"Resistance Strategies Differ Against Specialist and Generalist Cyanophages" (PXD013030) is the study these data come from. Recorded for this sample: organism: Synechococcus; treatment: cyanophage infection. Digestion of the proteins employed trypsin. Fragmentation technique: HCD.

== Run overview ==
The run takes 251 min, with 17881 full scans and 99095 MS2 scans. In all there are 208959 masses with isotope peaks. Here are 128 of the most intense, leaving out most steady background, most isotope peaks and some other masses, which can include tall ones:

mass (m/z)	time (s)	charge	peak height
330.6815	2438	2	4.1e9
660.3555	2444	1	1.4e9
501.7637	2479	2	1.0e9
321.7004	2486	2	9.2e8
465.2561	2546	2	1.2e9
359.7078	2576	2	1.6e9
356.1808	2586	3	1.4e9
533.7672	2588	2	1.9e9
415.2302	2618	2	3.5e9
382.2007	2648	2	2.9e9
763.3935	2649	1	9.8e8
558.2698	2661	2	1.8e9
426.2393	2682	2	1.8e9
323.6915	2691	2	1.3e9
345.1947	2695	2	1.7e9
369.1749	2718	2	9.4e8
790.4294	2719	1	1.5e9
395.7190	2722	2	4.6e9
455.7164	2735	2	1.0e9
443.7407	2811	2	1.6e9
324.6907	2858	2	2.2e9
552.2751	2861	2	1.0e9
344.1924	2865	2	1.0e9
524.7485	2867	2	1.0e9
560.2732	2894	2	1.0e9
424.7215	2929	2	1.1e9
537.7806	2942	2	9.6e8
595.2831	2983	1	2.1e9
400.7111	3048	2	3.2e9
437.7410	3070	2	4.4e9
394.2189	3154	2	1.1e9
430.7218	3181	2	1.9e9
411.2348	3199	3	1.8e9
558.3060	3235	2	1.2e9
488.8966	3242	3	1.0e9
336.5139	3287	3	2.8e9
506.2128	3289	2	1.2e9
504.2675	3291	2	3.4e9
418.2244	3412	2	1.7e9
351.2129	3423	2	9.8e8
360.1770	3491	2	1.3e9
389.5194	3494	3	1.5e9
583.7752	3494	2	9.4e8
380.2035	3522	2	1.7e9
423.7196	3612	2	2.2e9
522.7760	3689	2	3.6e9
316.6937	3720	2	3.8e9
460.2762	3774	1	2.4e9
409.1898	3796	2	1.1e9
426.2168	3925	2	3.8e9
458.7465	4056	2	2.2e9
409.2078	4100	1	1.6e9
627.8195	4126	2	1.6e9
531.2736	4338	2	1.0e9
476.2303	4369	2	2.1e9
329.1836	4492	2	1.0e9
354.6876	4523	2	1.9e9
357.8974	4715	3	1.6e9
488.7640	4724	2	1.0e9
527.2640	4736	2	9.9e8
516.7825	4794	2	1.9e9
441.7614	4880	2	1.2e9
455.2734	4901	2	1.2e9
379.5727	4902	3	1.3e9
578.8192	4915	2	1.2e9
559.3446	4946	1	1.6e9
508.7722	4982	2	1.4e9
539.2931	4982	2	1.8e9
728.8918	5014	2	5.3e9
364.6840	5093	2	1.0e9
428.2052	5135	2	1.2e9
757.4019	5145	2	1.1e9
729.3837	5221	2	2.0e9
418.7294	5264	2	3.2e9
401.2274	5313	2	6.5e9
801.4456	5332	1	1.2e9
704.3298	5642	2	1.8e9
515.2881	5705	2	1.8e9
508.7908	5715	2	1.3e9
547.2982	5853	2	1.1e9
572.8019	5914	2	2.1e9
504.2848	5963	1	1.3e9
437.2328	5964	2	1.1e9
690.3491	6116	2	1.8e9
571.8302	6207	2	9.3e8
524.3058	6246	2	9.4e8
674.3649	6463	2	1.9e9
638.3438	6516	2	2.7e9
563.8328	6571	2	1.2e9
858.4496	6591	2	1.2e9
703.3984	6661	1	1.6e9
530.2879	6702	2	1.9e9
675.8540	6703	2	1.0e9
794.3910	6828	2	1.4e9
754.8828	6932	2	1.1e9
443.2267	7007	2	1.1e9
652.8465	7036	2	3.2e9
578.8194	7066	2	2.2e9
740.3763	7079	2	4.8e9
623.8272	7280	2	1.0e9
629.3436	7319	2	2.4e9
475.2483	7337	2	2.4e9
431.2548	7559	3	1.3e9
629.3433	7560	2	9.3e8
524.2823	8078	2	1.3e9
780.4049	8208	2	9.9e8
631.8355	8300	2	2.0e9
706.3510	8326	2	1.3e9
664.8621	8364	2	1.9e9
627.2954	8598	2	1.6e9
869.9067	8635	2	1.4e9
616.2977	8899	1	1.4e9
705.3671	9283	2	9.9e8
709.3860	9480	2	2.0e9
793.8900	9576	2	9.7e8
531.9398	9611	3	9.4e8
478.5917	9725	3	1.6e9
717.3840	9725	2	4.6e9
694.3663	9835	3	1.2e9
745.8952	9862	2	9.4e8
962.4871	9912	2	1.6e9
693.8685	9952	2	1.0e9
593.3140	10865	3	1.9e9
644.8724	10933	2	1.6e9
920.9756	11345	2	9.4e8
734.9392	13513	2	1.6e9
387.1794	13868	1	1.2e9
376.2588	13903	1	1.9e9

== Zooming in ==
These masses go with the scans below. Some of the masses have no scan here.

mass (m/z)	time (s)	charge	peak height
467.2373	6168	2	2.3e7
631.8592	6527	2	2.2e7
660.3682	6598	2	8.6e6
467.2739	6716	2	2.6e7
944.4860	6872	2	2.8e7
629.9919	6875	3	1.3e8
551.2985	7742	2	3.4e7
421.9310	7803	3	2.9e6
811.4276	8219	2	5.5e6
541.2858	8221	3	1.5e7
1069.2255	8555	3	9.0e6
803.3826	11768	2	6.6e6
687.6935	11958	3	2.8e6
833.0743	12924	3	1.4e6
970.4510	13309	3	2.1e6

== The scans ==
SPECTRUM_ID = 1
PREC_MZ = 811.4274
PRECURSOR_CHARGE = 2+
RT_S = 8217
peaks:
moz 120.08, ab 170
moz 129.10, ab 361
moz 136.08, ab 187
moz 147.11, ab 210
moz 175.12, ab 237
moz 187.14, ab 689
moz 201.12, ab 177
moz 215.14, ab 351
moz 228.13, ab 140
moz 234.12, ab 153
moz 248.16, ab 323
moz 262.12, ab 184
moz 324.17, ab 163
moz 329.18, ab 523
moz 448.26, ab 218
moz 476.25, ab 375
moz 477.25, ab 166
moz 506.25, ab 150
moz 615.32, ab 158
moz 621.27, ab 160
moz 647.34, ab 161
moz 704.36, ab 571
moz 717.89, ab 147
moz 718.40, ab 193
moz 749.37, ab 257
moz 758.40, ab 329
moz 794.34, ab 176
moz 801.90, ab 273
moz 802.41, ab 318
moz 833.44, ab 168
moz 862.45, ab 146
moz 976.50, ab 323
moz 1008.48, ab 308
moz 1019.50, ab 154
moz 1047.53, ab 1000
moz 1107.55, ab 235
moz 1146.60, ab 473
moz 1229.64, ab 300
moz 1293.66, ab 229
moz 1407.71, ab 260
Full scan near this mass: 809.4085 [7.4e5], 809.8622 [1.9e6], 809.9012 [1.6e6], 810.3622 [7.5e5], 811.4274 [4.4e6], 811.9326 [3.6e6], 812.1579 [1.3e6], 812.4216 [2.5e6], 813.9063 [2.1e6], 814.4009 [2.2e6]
Interpretation: TLNFVANIKDEETK 99%
Peak identities: 120.08 (imm F); 129.10 (y1-H2O+); 147.11 (y1+); 187.14 (a2+); 215.14 (b2+); 228.13 (internal LN); 234.12 (internal NF-CO); 248.16 (y2+); 262.12 (internal NF); 329.18 (b3+); 448.26 (a4+); 476.25 (b4+); 506.25 (y4+); 621.27 (y5+); 647.34 (y11++); 704.36 (y12++); 749.37 (y6+); 862.45 (y7+); 976.50 (y8+); 1047.53 (y9+); 1146.60 (y10+); 1293.66 (y11+); 1407.71 (y12+)

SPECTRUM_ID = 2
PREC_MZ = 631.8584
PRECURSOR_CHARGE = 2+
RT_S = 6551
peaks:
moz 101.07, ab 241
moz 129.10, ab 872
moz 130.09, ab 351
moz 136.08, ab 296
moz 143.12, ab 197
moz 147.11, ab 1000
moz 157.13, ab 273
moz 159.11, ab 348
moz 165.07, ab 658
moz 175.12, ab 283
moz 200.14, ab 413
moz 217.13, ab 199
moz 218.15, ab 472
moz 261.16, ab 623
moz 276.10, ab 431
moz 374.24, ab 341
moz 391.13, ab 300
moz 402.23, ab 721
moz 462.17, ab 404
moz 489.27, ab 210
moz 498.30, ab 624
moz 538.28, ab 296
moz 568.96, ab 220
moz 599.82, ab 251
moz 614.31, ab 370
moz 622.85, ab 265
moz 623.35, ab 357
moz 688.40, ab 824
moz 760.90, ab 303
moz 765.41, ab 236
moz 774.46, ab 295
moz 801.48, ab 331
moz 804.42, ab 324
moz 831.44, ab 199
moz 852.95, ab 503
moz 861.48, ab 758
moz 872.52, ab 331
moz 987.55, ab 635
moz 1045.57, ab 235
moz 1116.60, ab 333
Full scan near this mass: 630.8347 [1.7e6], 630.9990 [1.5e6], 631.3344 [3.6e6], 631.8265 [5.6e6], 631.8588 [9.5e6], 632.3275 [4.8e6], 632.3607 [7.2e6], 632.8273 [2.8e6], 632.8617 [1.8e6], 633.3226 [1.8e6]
Interpretation: RIIDIYSPSAK 99%
Peak identities: 129.10 (y1-H2O+); 130.09 (y1-NH3+); 136.08 (imm Y); 147.11 (y1+); 200.14 (y2-H2O+); 218.15 (y2+); 402.23 (y4+); 489.27 (y5+); 498.30 (b4+); 622.85 (precursor-H2O++); 623.35 (precursor-NH3++); 765.41 (y7+); 774.46 (b6+); 861.48 (b7+); 1045.57 (b9+); 1116.60 (b10+)
Likely co-fragmented peptide: M(+15.99)QDAITNVINK/2 at m/z 631.82, with 261.16 (y2+); 276.10 (b2+); 374.24 (y3+); 391.13 (b3+); 462.17 (b4+); 688.40 (y6+); 801.48 (y7+); 872.52 (y8+); 987.55 (y9+)

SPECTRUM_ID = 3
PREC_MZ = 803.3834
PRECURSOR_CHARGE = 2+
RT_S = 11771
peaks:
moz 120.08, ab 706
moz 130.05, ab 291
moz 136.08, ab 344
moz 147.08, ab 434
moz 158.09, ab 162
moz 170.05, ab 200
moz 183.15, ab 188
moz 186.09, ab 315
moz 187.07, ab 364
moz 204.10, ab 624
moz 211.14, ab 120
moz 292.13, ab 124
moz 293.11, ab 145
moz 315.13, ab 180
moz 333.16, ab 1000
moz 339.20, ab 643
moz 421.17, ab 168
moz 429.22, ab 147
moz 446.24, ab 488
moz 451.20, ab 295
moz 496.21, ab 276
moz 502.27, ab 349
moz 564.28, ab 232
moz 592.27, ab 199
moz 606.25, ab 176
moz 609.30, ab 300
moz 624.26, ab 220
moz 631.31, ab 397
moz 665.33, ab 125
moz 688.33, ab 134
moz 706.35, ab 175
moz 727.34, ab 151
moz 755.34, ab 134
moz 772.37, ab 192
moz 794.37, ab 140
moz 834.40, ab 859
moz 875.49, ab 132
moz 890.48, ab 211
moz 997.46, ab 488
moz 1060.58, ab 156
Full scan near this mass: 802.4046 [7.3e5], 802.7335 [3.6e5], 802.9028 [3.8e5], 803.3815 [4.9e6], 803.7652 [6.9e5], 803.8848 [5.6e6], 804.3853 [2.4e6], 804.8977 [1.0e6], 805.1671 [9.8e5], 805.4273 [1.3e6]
Interpretation: NAFLYYPIQYEGQ 99%
Peak identities: 120.08 (imm F); 130.05 (y1-NH3+); 136.08 (imm Y); 147.08 (y1+); 158.09 (a2+); 183.15 (internal PI-CO); 186.09 (b2+); 187.07 (y2-NH3+); 204.10 (y2+); 211.14 (internal PI); 292.13 (internal QY); 293.11 (internal YE); 315.13 (y3-H2O+); 333.16 (b3+); 339.20 (internal PIQ); 421.17 (internal QYE); 429.22 (b4-NH3+); 446.24 (b4+); 496.21 (y4+); 502.27 (internal YPIQ); 592.27 (b5-NH3+); 606.25 (y5-H2O+); 609.30 (b5+); 624.26 (y5+); 631.31 (internal PIQYE); 688.33 (internal PIQYEG); 755.34 (b6-NH3+); 772.37 (b6+); 794.37 (precursor-H2O++); 834.40 (y7+); 997.46 (y8+)

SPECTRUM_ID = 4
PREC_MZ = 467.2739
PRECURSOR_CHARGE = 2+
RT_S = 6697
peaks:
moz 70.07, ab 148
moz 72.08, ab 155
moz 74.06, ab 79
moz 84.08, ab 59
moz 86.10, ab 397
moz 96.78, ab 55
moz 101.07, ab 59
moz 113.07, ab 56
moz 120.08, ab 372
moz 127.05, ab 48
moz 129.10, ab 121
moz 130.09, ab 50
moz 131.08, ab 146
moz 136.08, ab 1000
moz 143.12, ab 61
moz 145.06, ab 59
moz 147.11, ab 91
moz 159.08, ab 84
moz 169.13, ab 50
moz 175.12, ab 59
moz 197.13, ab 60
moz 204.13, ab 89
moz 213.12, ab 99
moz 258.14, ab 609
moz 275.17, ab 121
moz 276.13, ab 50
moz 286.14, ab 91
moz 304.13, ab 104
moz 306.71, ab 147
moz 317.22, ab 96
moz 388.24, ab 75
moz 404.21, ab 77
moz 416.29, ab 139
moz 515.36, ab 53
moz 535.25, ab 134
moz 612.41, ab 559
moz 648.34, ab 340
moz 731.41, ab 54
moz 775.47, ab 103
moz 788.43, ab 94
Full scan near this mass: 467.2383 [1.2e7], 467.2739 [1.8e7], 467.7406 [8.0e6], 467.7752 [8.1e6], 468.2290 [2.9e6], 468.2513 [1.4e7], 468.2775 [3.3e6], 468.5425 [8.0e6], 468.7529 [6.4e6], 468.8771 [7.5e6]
Interpretation: GTYPVVGLK 99%
Peak identities: 70.07 (imm P); 72.08 (imm V); 74.06 (imm T); 84.08 (imm K-NH3); 86.10 (imm L/I); 129.10 (y1-H2O+); 130.09 (y1-NH3+); 131.08 (a2+); 136.08 (imm Y); 147.11 (y1+); 159.08 (b2+); 169.13 (internal PV-CO); 197.13 (internal PV); 304.13 (b3-H2O+); 306.71 (y6++); 317.22 (y3+); 388.24 (y7++); 416.29 (y4+); 515.36 (y5+); 612.41 (y6+); 775.47 (y7+)

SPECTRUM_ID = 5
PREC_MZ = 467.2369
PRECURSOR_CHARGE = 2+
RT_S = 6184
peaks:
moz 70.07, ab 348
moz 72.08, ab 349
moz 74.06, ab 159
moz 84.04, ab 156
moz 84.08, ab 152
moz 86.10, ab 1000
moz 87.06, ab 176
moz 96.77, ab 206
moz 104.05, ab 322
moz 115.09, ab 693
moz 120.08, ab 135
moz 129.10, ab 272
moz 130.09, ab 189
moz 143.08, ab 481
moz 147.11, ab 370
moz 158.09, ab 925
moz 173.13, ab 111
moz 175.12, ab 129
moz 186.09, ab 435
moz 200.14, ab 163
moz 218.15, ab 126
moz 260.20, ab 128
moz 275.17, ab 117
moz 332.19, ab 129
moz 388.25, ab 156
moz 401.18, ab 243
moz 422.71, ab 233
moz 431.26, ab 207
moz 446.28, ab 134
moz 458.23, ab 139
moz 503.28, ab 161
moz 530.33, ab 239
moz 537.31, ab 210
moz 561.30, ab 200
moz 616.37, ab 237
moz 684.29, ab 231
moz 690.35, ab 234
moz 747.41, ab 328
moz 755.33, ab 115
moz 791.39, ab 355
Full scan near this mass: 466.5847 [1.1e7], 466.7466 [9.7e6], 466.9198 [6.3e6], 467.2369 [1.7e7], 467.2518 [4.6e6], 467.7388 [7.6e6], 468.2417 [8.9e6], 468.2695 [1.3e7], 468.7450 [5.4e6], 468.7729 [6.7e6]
Interpretation: AATEDWIK 99%
Peak identities: 74.06 (imm T); 84.04 (imm E-H2O); 84.08 (imm K-NH3); 86.10 (imm L/I); 115.09 (a2+); 129.10 (y1-H2O+); 130.09 (y1-NH3+); 143.08 (b2+); 147.11 (y1+); 260.20 (y2+); 422.71 (y7-H2O++); 446.28 (y3+); 458.23 (precursor-H2O++); 561.30 (y4+); 690.35 (y5+); 791.39 (y6+)

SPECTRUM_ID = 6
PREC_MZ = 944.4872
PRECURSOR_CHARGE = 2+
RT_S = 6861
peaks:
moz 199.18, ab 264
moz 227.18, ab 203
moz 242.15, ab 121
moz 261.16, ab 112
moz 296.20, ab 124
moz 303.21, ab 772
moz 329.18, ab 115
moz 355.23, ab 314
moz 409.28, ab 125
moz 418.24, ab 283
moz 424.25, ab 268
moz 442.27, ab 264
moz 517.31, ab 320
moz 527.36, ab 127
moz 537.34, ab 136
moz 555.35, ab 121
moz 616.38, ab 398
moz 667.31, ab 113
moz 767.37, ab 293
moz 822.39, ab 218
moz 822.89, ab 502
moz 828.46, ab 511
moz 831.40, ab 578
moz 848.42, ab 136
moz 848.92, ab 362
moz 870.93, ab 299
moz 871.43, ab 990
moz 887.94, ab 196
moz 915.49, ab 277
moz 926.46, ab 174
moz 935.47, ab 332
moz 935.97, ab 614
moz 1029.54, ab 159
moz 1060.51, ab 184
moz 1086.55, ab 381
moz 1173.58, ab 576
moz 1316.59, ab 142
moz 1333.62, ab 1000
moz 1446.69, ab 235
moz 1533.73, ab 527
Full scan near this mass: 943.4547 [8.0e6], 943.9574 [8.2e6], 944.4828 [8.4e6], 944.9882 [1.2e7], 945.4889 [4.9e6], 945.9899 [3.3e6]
Interpretation: LLQSLC(+57.02)SGNSPDVVDRK 99%
Peak identities: 199.18 (a2+); 227.18 (b2+); 242.15 (internal LQ); 303.21 (y2+); 329.18 (internal LQS); 355.23 (b3+); 418.24 (y3+); 424.25 (b4-H2O+); 442.27 (b4+); 517.31 (y4+); 527.36 (a5+); 537.34 (b5-H2O+); 555.35 (b5+); 616.38 (y5+); 667.31 (y12++); 767.37 (y14++); 822.39 (y15-H2O++); 822.89 (y15-NH3++); 828.46 (y7+); 831.40 (y15++); 871.43 (b16++); 887.94 (y16++); 915.49 (y8+); 935.47 (precursor-H2O++); 935.97 (precursor-NH3++); 1029.54 (y9+); 1060.51 (b10+); 1086.55 (y10+); 1173.58 (y11+); 1316.59 (y12-NH3+); 1333.62 (y12+); 1446.69 (y13+); 1533.73 (y14+)

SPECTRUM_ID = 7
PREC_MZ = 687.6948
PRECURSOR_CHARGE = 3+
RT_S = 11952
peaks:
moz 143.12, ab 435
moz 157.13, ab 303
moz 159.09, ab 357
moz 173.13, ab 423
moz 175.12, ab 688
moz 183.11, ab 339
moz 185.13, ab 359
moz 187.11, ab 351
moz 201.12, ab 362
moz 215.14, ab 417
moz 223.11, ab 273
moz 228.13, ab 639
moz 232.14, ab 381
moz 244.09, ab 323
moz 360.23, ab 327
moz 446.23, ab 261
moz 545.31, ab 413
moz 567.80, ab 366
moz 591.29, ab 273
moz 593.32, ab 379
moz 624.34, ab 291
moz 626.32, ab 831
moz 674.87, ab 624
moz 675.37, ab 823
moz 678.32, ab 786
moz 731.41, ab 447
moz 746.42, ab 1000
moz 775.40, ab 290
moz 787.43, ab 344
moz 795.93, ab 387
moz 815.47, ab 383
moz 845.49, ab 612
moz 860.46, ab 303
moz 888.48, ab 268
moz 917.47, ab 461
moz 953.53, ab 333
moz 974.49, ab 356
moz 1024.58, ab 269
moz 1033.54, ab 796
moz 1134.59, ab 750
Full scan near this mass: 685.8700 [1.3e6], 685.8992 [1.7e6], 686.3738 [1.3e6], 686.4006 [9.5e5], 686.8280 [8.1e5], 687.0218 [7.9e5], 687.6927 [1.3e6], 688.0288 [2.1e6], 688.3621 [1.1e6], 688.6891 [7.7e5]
Interpretation: INNEELTLTGMVASLDGKR 99%
Peak identities: 173.13 (internal SL-CO); 175.12 (y1+); 183.11 (internal SL-H2O); 201.12 (internal SL); 215.14 (internal LT); 228.13 (b2+); 244.09 (internal NE); 360.23 (y3+); 567.80 (y11++); 624.34 (y12++); 674.87 (y13++); 675.37 (y6+); 731.41 (y14++); 746.42 (y7+); 795.93 (y15++); 845.49 (y8+); 860.46 (y16++); 917.47 (y17++); 974.49 (y18++); 1033.54 (y10+); 1134.59 (y11+)

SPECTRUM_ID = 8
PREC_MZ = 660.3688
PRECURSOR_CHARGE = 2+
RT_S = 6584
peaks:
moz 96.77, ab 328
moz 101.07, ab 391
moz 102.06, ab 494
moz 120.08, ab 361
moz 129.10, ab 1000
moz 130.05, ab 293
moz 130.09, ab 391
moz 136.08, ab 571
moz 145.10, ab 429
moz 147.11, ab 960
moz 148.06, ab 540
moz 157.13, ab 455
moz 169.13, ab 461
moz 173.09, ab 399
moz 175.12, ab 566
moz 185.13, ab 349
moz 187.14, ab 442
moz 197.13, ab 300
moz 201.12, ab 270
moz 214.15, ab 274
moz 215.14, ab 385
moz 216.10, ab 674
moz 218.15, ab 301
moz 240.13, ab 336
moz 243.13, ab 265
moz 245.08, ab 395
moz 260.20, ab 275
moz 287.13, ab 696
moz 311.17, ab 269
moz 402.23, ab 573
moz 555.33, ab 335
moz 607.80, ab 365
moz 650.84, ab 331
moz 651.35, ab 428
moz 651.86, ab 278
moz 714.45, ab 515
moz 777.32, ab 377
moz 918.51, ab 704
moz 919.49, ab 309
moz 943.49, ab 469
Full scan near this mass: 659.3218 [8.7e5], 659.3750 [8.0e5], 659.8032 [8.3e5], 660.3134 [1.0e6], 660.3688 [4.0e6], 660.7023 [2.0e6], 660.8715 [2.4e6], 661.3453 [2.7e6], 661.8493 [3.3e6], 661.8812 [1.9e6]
Interpretation: (+57.02)-RIIDIYSPSAK 35%
Peak identities: 129.10 (y1-H2O+); 130.09 (y1-NH3+); 136.08 (imm Y); 147.11 (y1+); 201.12 (y2-NH3+); 218.15 (y2+); 402.23 (y4+); 555.33 (b4+); 918.51 (b7+)

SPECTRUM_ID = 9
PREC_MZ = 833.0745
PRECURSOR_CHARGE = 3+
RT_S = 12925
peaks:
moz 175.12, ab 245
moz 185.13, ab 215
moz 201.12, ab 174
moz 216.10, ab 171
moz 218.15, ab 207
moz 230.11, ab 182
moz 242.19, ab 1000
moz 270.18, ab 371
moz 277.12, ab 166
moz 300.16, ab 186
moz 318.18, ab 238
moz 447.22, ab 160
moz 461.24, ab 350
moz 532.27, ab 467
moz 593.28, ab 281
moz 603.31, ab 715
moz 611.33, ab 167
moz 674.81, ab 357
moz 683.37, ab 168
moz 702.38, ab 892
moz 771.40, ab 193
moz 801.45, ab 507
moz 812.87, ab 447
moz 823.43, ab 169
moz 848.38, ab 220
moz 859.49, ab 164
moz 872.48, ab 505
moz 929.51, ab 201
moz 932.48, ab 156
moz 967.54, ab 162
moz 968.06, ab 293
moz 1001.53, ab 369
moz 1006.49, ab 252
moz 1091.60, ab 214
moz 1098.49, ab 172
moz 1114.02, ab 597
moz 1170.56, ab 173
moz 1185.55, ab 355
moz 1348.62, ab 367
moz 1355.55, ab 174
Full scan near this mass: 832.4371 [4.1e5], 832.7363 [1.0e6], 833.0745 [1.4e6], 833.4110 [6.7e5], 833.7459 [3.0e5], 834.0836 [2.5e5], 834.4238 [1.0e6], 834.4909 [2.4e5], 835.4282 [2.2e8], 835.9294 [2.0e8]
Interpretation: (+42.01)-VLTDERPM(+15.99)ADYFEAVVAAGADAK 35%
Peak identities: 201.12 (y2-NH3+); 218.15 (y2+); 270.18 (internal AVV); 300.16 (internal EAV); 447.22 (internal FEAV); 461.24 (y5+); 532.27 (y6+); 603.31 (y7+); 702.38 (y8+); 801.45 (y9+); 872.48 (y10+); 1001.53 (y11+)

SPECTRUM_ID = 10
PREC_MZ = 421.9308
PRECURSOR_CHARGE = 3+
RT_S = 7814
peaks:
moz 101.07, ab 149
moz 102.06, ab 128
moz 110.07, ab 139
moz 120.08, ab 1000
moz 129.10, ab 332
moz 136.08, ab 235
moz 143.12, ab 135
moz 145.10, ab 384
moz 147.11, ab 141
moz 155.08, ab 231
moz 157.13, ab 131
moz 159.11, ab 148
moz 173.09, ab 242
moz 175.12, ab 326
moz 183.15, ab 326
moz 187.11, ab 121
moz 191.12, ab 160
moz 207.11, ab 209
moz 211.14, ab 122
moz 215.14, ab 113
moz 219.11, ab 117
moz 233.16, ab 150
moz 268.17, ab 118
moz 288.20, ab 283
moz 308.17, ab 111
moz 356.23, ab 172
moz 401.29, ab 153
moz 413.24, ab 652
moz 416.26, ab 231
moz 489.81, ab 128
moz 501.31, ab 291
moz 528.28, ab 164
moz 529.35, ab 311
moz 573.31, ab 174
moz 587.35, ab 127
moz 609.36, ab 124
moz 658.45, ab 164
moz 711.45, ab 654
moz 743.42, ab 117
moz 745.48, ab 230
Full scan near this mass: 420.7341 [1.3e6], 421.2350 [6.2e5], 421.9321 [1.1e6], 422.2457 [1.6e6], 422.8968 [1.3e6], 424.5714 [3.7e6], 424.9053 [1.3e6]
Interpretation: TAIGPIPLPTKR 85%
Peak identities: 145.10 (a2+); 155.08 (b2-H2O+); 173.09 (b2+); 175.12 (y1+); 268.17 (b3-H2O+); 356.23 (y6++); 416.26 (precursor-NH3+++); 489.81 (y9++); 501.31 (y4+); 711.45 (y6+)

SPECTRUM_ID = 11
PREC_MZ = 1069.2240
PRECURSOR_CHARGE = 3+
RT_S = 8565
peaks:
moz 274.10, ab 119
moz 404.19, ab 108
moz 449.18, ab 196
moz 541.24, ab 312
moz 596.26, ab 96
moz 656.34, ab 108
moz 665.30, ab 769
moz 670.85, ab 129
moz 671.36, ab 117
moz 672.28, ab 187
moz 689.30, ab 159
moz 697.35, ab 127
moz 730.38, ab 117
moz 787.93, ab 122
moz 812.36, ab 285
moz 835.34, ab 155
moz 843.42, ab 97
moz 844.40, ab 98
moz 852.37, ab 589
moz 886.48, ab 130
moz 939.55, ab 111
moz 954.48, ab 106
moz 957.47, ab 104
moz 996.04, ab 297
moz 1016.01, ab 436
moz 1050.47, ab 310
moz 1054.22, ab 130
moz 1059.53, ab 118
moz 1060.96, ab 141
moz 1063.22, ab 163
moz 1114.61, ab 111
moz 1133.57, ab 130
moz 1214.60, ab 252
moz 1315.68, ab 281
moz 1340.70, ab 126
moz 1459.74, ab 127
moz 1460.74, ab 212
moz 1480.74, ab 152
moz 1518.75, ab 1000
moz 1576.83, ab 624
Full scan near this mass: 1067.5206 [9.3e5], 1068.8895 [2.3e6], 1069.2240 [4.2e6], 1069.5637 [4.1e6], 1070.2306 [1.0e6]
Interpretation: AVEVTNVTREDGVTPTPVREDILNQAPQR with an M+1 precursor 60%
Peak identities: 939.55 (y8+); 996.04 (y18++); 1063.22 (precursor-NH3+++); 1133.57 (b21++); 1214.60 (b11+)

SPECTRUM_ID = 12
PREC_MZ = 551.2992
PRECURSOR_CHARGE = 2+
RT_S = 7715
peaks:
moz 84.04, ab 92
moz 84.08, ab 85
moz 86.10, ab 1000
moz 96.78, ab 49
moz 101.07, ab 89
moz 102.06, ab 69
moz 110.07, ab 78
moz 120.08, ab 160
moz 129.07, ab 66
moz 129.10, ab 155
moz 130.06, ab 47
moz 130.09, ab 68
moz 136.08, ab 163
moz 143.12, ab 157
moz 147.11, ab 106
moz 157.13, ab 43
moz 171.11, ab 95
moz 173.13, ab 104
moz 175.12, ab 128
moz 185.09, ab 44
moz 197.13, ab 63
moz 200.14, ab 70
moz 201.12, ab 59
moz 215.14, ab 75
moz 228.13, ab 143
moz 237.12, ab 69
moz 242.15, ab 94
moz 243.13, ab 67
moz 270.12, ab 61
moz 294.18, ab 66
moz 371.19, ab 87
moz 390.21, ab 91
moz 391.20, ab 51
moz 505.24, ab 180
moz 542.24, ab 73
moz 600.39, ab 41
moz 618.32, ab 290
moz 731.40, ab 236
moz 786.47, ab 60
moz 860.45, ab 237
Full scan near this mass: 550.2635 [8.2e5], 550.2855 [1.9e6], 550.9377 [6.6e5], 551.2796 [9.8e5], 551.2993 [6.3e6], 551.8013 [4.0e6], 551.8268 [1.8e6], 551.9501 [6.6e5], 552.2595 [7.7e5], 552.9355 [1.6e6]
Interpretation: AGIELLDQSR 99%
Peak identities: 84.04 (imm E-H2O); 86.10 (imm L/I); 101.07 (a2+); 102.06 (imm E); 129.07 (b2+); 143.12 (internal GI-CO); 171.11 (internal GI); 175.12 (y1+); 215.14 (internal IE-CO); 242.15 (b3+); 243.13 (internal IE); 371.19 (b4+); 390.21 (y3+); 505.24 (y4+); 618.32 (y5+); 731.40 (y6+); 860.45 (y7+)

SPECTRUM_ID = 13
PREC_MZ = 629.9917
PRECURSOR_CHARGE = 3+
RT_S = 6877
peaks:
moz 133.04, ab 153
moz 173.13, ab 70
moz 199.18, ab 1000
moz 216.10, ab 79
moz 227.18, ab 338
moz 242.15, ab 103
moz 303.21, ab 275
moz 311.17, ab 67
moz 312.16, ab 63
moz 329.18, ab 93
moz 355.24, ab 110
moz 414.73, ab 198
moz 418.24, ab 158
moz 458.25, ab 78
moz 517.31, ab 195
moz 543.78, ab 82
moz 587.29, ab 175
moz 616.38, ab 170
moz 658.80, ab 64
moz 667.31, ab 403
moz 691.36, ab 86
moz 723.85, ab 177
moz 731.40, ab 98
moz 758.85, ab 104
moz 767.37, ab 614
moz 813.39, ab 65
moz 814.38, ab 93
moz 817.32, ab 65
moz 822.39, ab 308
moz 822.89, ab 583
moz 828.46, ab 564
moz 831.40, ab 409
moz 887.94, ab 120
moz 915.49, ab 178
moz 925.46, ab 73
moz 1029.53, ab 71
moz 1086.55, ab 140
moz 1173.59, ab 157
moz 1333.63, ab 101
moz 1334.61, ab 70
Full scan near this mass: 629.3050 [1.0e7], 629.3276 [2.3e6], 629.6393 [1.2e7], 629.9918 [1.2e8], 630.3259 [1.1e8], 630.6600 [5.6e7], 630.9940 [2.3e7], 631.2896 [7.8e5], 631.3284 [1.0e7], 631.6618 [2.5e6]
Same neutral mass as scan 6, at another charge and at about the same time. The peaks in common include that scan's y8+, y9+, y10+, y11+, y12++, y14++, y15++ and y16++.
Interpretation: LLQSLC(+57.02)SGNSPDVVDRK 99%
Peak identities: 133.04 (imm C(cam)); 199.18 (a2+); 216.10 (internal QS); 227.18 (b2+); 242.15 (internal LQ); 303.21 (y2+); 311.17 (internal LQS-H2O); 312.16 (internal PDV); 329.18 (internal LQS); 355.24 (b3+); 414.73 (y7++); 418.24 (y3+); 458.25 (y8++); 517.31 (y4+); 543.78 (y10++); 587.29 (y11++); 616.38 (y5+); 658.80 (y12-NH3++); 667.31 (y12++); 723.85 (y13++); 731.40 (y6+); 758.85 (y14-NH3++); 767.37 (y14++); 822.39 (y15-H2O++); 822.89 (y15-NH3++); 828.46 (y7+); 831.40 (y15++); 887.94 (y16++); 915.49 (y8+); 1029.53 (y9+); 1086.55 (y10+); 1173.59 (y11+)

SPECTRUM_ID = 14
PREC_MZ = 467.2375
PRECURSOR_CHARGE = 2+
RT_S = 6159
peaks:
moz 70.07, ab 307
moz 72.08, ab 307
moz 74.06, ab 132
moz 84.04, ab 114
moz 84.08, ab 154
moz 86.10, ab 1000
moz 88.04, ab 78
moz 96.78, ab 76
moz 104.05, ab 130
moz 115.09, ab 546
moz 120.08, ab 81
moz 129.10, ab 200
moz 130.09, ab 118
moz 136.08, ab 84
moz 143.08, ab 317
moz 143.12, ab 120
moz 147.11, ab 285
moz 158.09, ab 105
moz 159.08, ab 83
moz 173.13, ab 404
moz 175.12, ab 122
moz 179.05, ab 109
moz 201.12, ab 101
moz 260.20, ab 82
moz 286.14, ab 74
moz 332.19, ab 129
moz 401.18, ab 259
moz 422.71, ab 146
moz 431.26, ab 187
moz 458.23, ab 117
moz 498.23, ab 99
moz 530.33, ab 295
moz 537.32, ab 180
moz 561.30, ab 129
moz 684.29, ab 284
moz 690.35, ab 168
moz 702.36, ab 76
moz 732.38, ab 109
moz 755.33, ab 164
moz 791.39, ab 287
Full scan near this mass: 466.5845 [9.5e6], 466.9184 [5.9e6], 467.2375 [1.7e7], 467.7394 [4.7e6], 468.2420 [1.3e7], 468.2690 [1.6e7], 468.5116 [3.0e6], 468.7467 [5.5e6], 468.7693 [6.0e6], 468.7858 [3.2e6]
The same precursor as scan 5 and at about the same time. The peaks in common include scan 5's b2+, y1+, y2+, y4+, y5+ and y6+.
Interpretation: AATEDWIK 99%
Peak identities: 74.06 (imm T); 84.04 (imm E-H2O); 84.08 (imm K-NH3); 86.10 (imm L/I); 88.04 (imm D); 115.09 (a2+); 129.10 (y1-H2O+); 130.09 (y1-NH3+); 143.08 (b2+); 147.11 (y1+); 260.20 (y2+); 422.71 (y7-H2O++); 458.23 (precursor-H2O++); 561.30 (y4+); 690.35 (y5+); 791.39 (y6+)

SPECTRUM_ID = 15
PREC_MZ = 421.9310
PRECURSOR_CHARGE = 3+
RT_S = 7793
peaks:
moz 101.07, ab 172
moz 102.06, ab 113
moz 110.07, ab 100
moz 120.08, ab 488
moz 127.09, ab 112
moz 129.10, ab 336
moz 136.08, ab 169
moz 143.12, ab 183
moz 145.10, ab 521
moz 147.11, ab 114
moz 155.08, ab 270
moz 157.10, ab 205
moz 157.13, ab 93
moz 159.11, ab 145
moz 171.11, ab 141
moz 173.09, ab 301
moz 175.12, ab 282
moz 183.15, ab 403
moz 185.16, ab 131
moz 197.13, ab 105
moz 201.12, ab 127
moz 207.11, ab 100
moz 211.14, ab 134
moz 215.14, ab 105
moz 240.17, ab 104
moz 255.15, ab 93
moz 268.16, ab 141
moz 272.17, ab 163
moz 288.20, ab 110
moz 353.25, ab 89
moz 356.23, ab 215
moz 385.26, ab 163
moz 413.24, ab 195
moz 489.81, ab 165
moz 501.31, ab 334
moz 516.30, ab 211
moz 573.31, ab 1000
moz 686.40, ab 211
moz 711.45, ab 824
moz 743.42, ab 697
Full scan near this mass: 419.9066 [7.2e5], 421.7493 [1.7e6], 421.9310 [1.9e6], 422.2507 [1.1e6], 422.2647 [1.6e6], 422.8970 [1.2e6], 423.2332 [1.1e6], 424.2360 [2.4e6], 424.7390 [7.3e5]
Same precursor as scan 10 and at about the same time. Shared peaks include scan 10's b2+, y1+, y4+, y6+, y6++ and y9++.
Interpretation: TAIGPIPLPTKR 85%
Peak identities: 145.10 (a2+); 155.08 (b2-H2O+); 173.09 (b2+); 175.12 (y1+); 268.16 (b3-H2O+); 356.23 (y6++); 489.81 (y9++); 501.31 (y4+); 711.45 (y6+)

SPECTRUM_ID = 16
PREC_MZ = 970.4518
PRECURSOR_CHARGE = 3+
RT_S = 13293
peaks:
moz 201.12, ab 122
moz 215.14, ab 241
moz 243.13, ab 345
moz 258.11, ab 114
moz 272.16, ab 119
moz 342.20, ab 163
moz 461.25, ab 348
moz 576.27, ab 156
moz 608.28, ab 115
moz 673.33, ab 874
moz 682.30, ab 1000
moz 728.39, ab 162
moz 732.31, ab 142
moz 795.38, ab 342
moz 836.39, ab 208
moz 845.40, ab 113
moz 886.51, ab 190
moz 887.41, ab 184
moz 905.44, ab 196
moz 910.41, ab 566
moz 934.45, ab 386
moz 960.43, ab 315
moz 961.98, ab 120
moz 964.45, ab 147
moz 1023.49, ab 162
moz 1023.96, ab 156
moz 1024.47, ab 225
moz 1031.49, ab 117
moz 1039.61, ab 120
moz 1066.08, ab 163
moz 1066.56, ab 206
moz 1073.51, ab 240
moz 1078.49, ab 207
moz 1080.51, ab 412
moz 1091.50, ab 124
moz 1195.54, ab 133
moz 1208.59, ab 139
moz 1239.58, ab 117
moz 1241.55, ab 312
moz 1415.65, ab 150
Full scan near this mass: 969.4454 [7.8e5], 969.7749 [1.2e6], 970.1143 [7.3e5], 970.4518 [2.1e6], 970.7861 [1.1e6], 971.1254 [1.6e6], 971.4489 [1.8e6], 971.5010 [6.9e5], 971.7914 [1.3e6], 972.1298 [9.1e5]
Interpretation: IEVPDDQYILDAAEEQGIDLPYSC(+57.02)R 90%
Peak identities: 215.14 (a2+); 243.13 (b2+); 258.11 (internal EQ); 342.20 (b3+); 682.30 (y5+); 795.38 (y6+); 910.41 (y7+); 960.43 (b8+); 964.45 (precursor-H2O+++); 1023.49 (y8+); 1073.51 (b9+); 1080.51 (y9+)

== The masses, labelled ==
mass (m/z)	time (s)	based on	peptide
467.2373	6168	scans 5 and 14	AATEDWIK
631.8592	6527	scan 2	RIIDIYSPSAK
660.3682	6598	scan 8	(+57.02)-RIIDIYSPSAK (only a guess)
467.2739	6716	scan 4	GTYPVVGLK
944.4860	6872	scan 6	LLQSLC(+57.02)SGNSPDVVDRK
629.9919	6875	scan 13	LLQSLC(+57.02)SGNSPDVVDRK
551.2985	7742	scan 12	AGIELLDQSR
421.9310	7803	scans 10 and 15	TAIGPIPLPTKR
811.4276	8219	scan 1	TLNFVANIKDEETK
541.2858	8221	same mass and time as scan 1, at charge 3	TLNFVANIKDEETK
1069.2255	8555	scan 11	AVEVTNVTREDGVTPTPVREDILNQAPQR with an M+1 precursor (uncertain)
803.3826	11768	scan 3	NAFLYYPIQYEGQ
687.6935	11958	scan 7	INNEELTLTGMVASLDGKR
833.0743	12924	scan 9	(+42.01)-VLTDERPM(+15.99)ADYFEAVVAAGADAK (only a guess)
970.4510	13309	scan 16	IEVPDDQYILDAAEEQGIDLPYSC(+57.02)R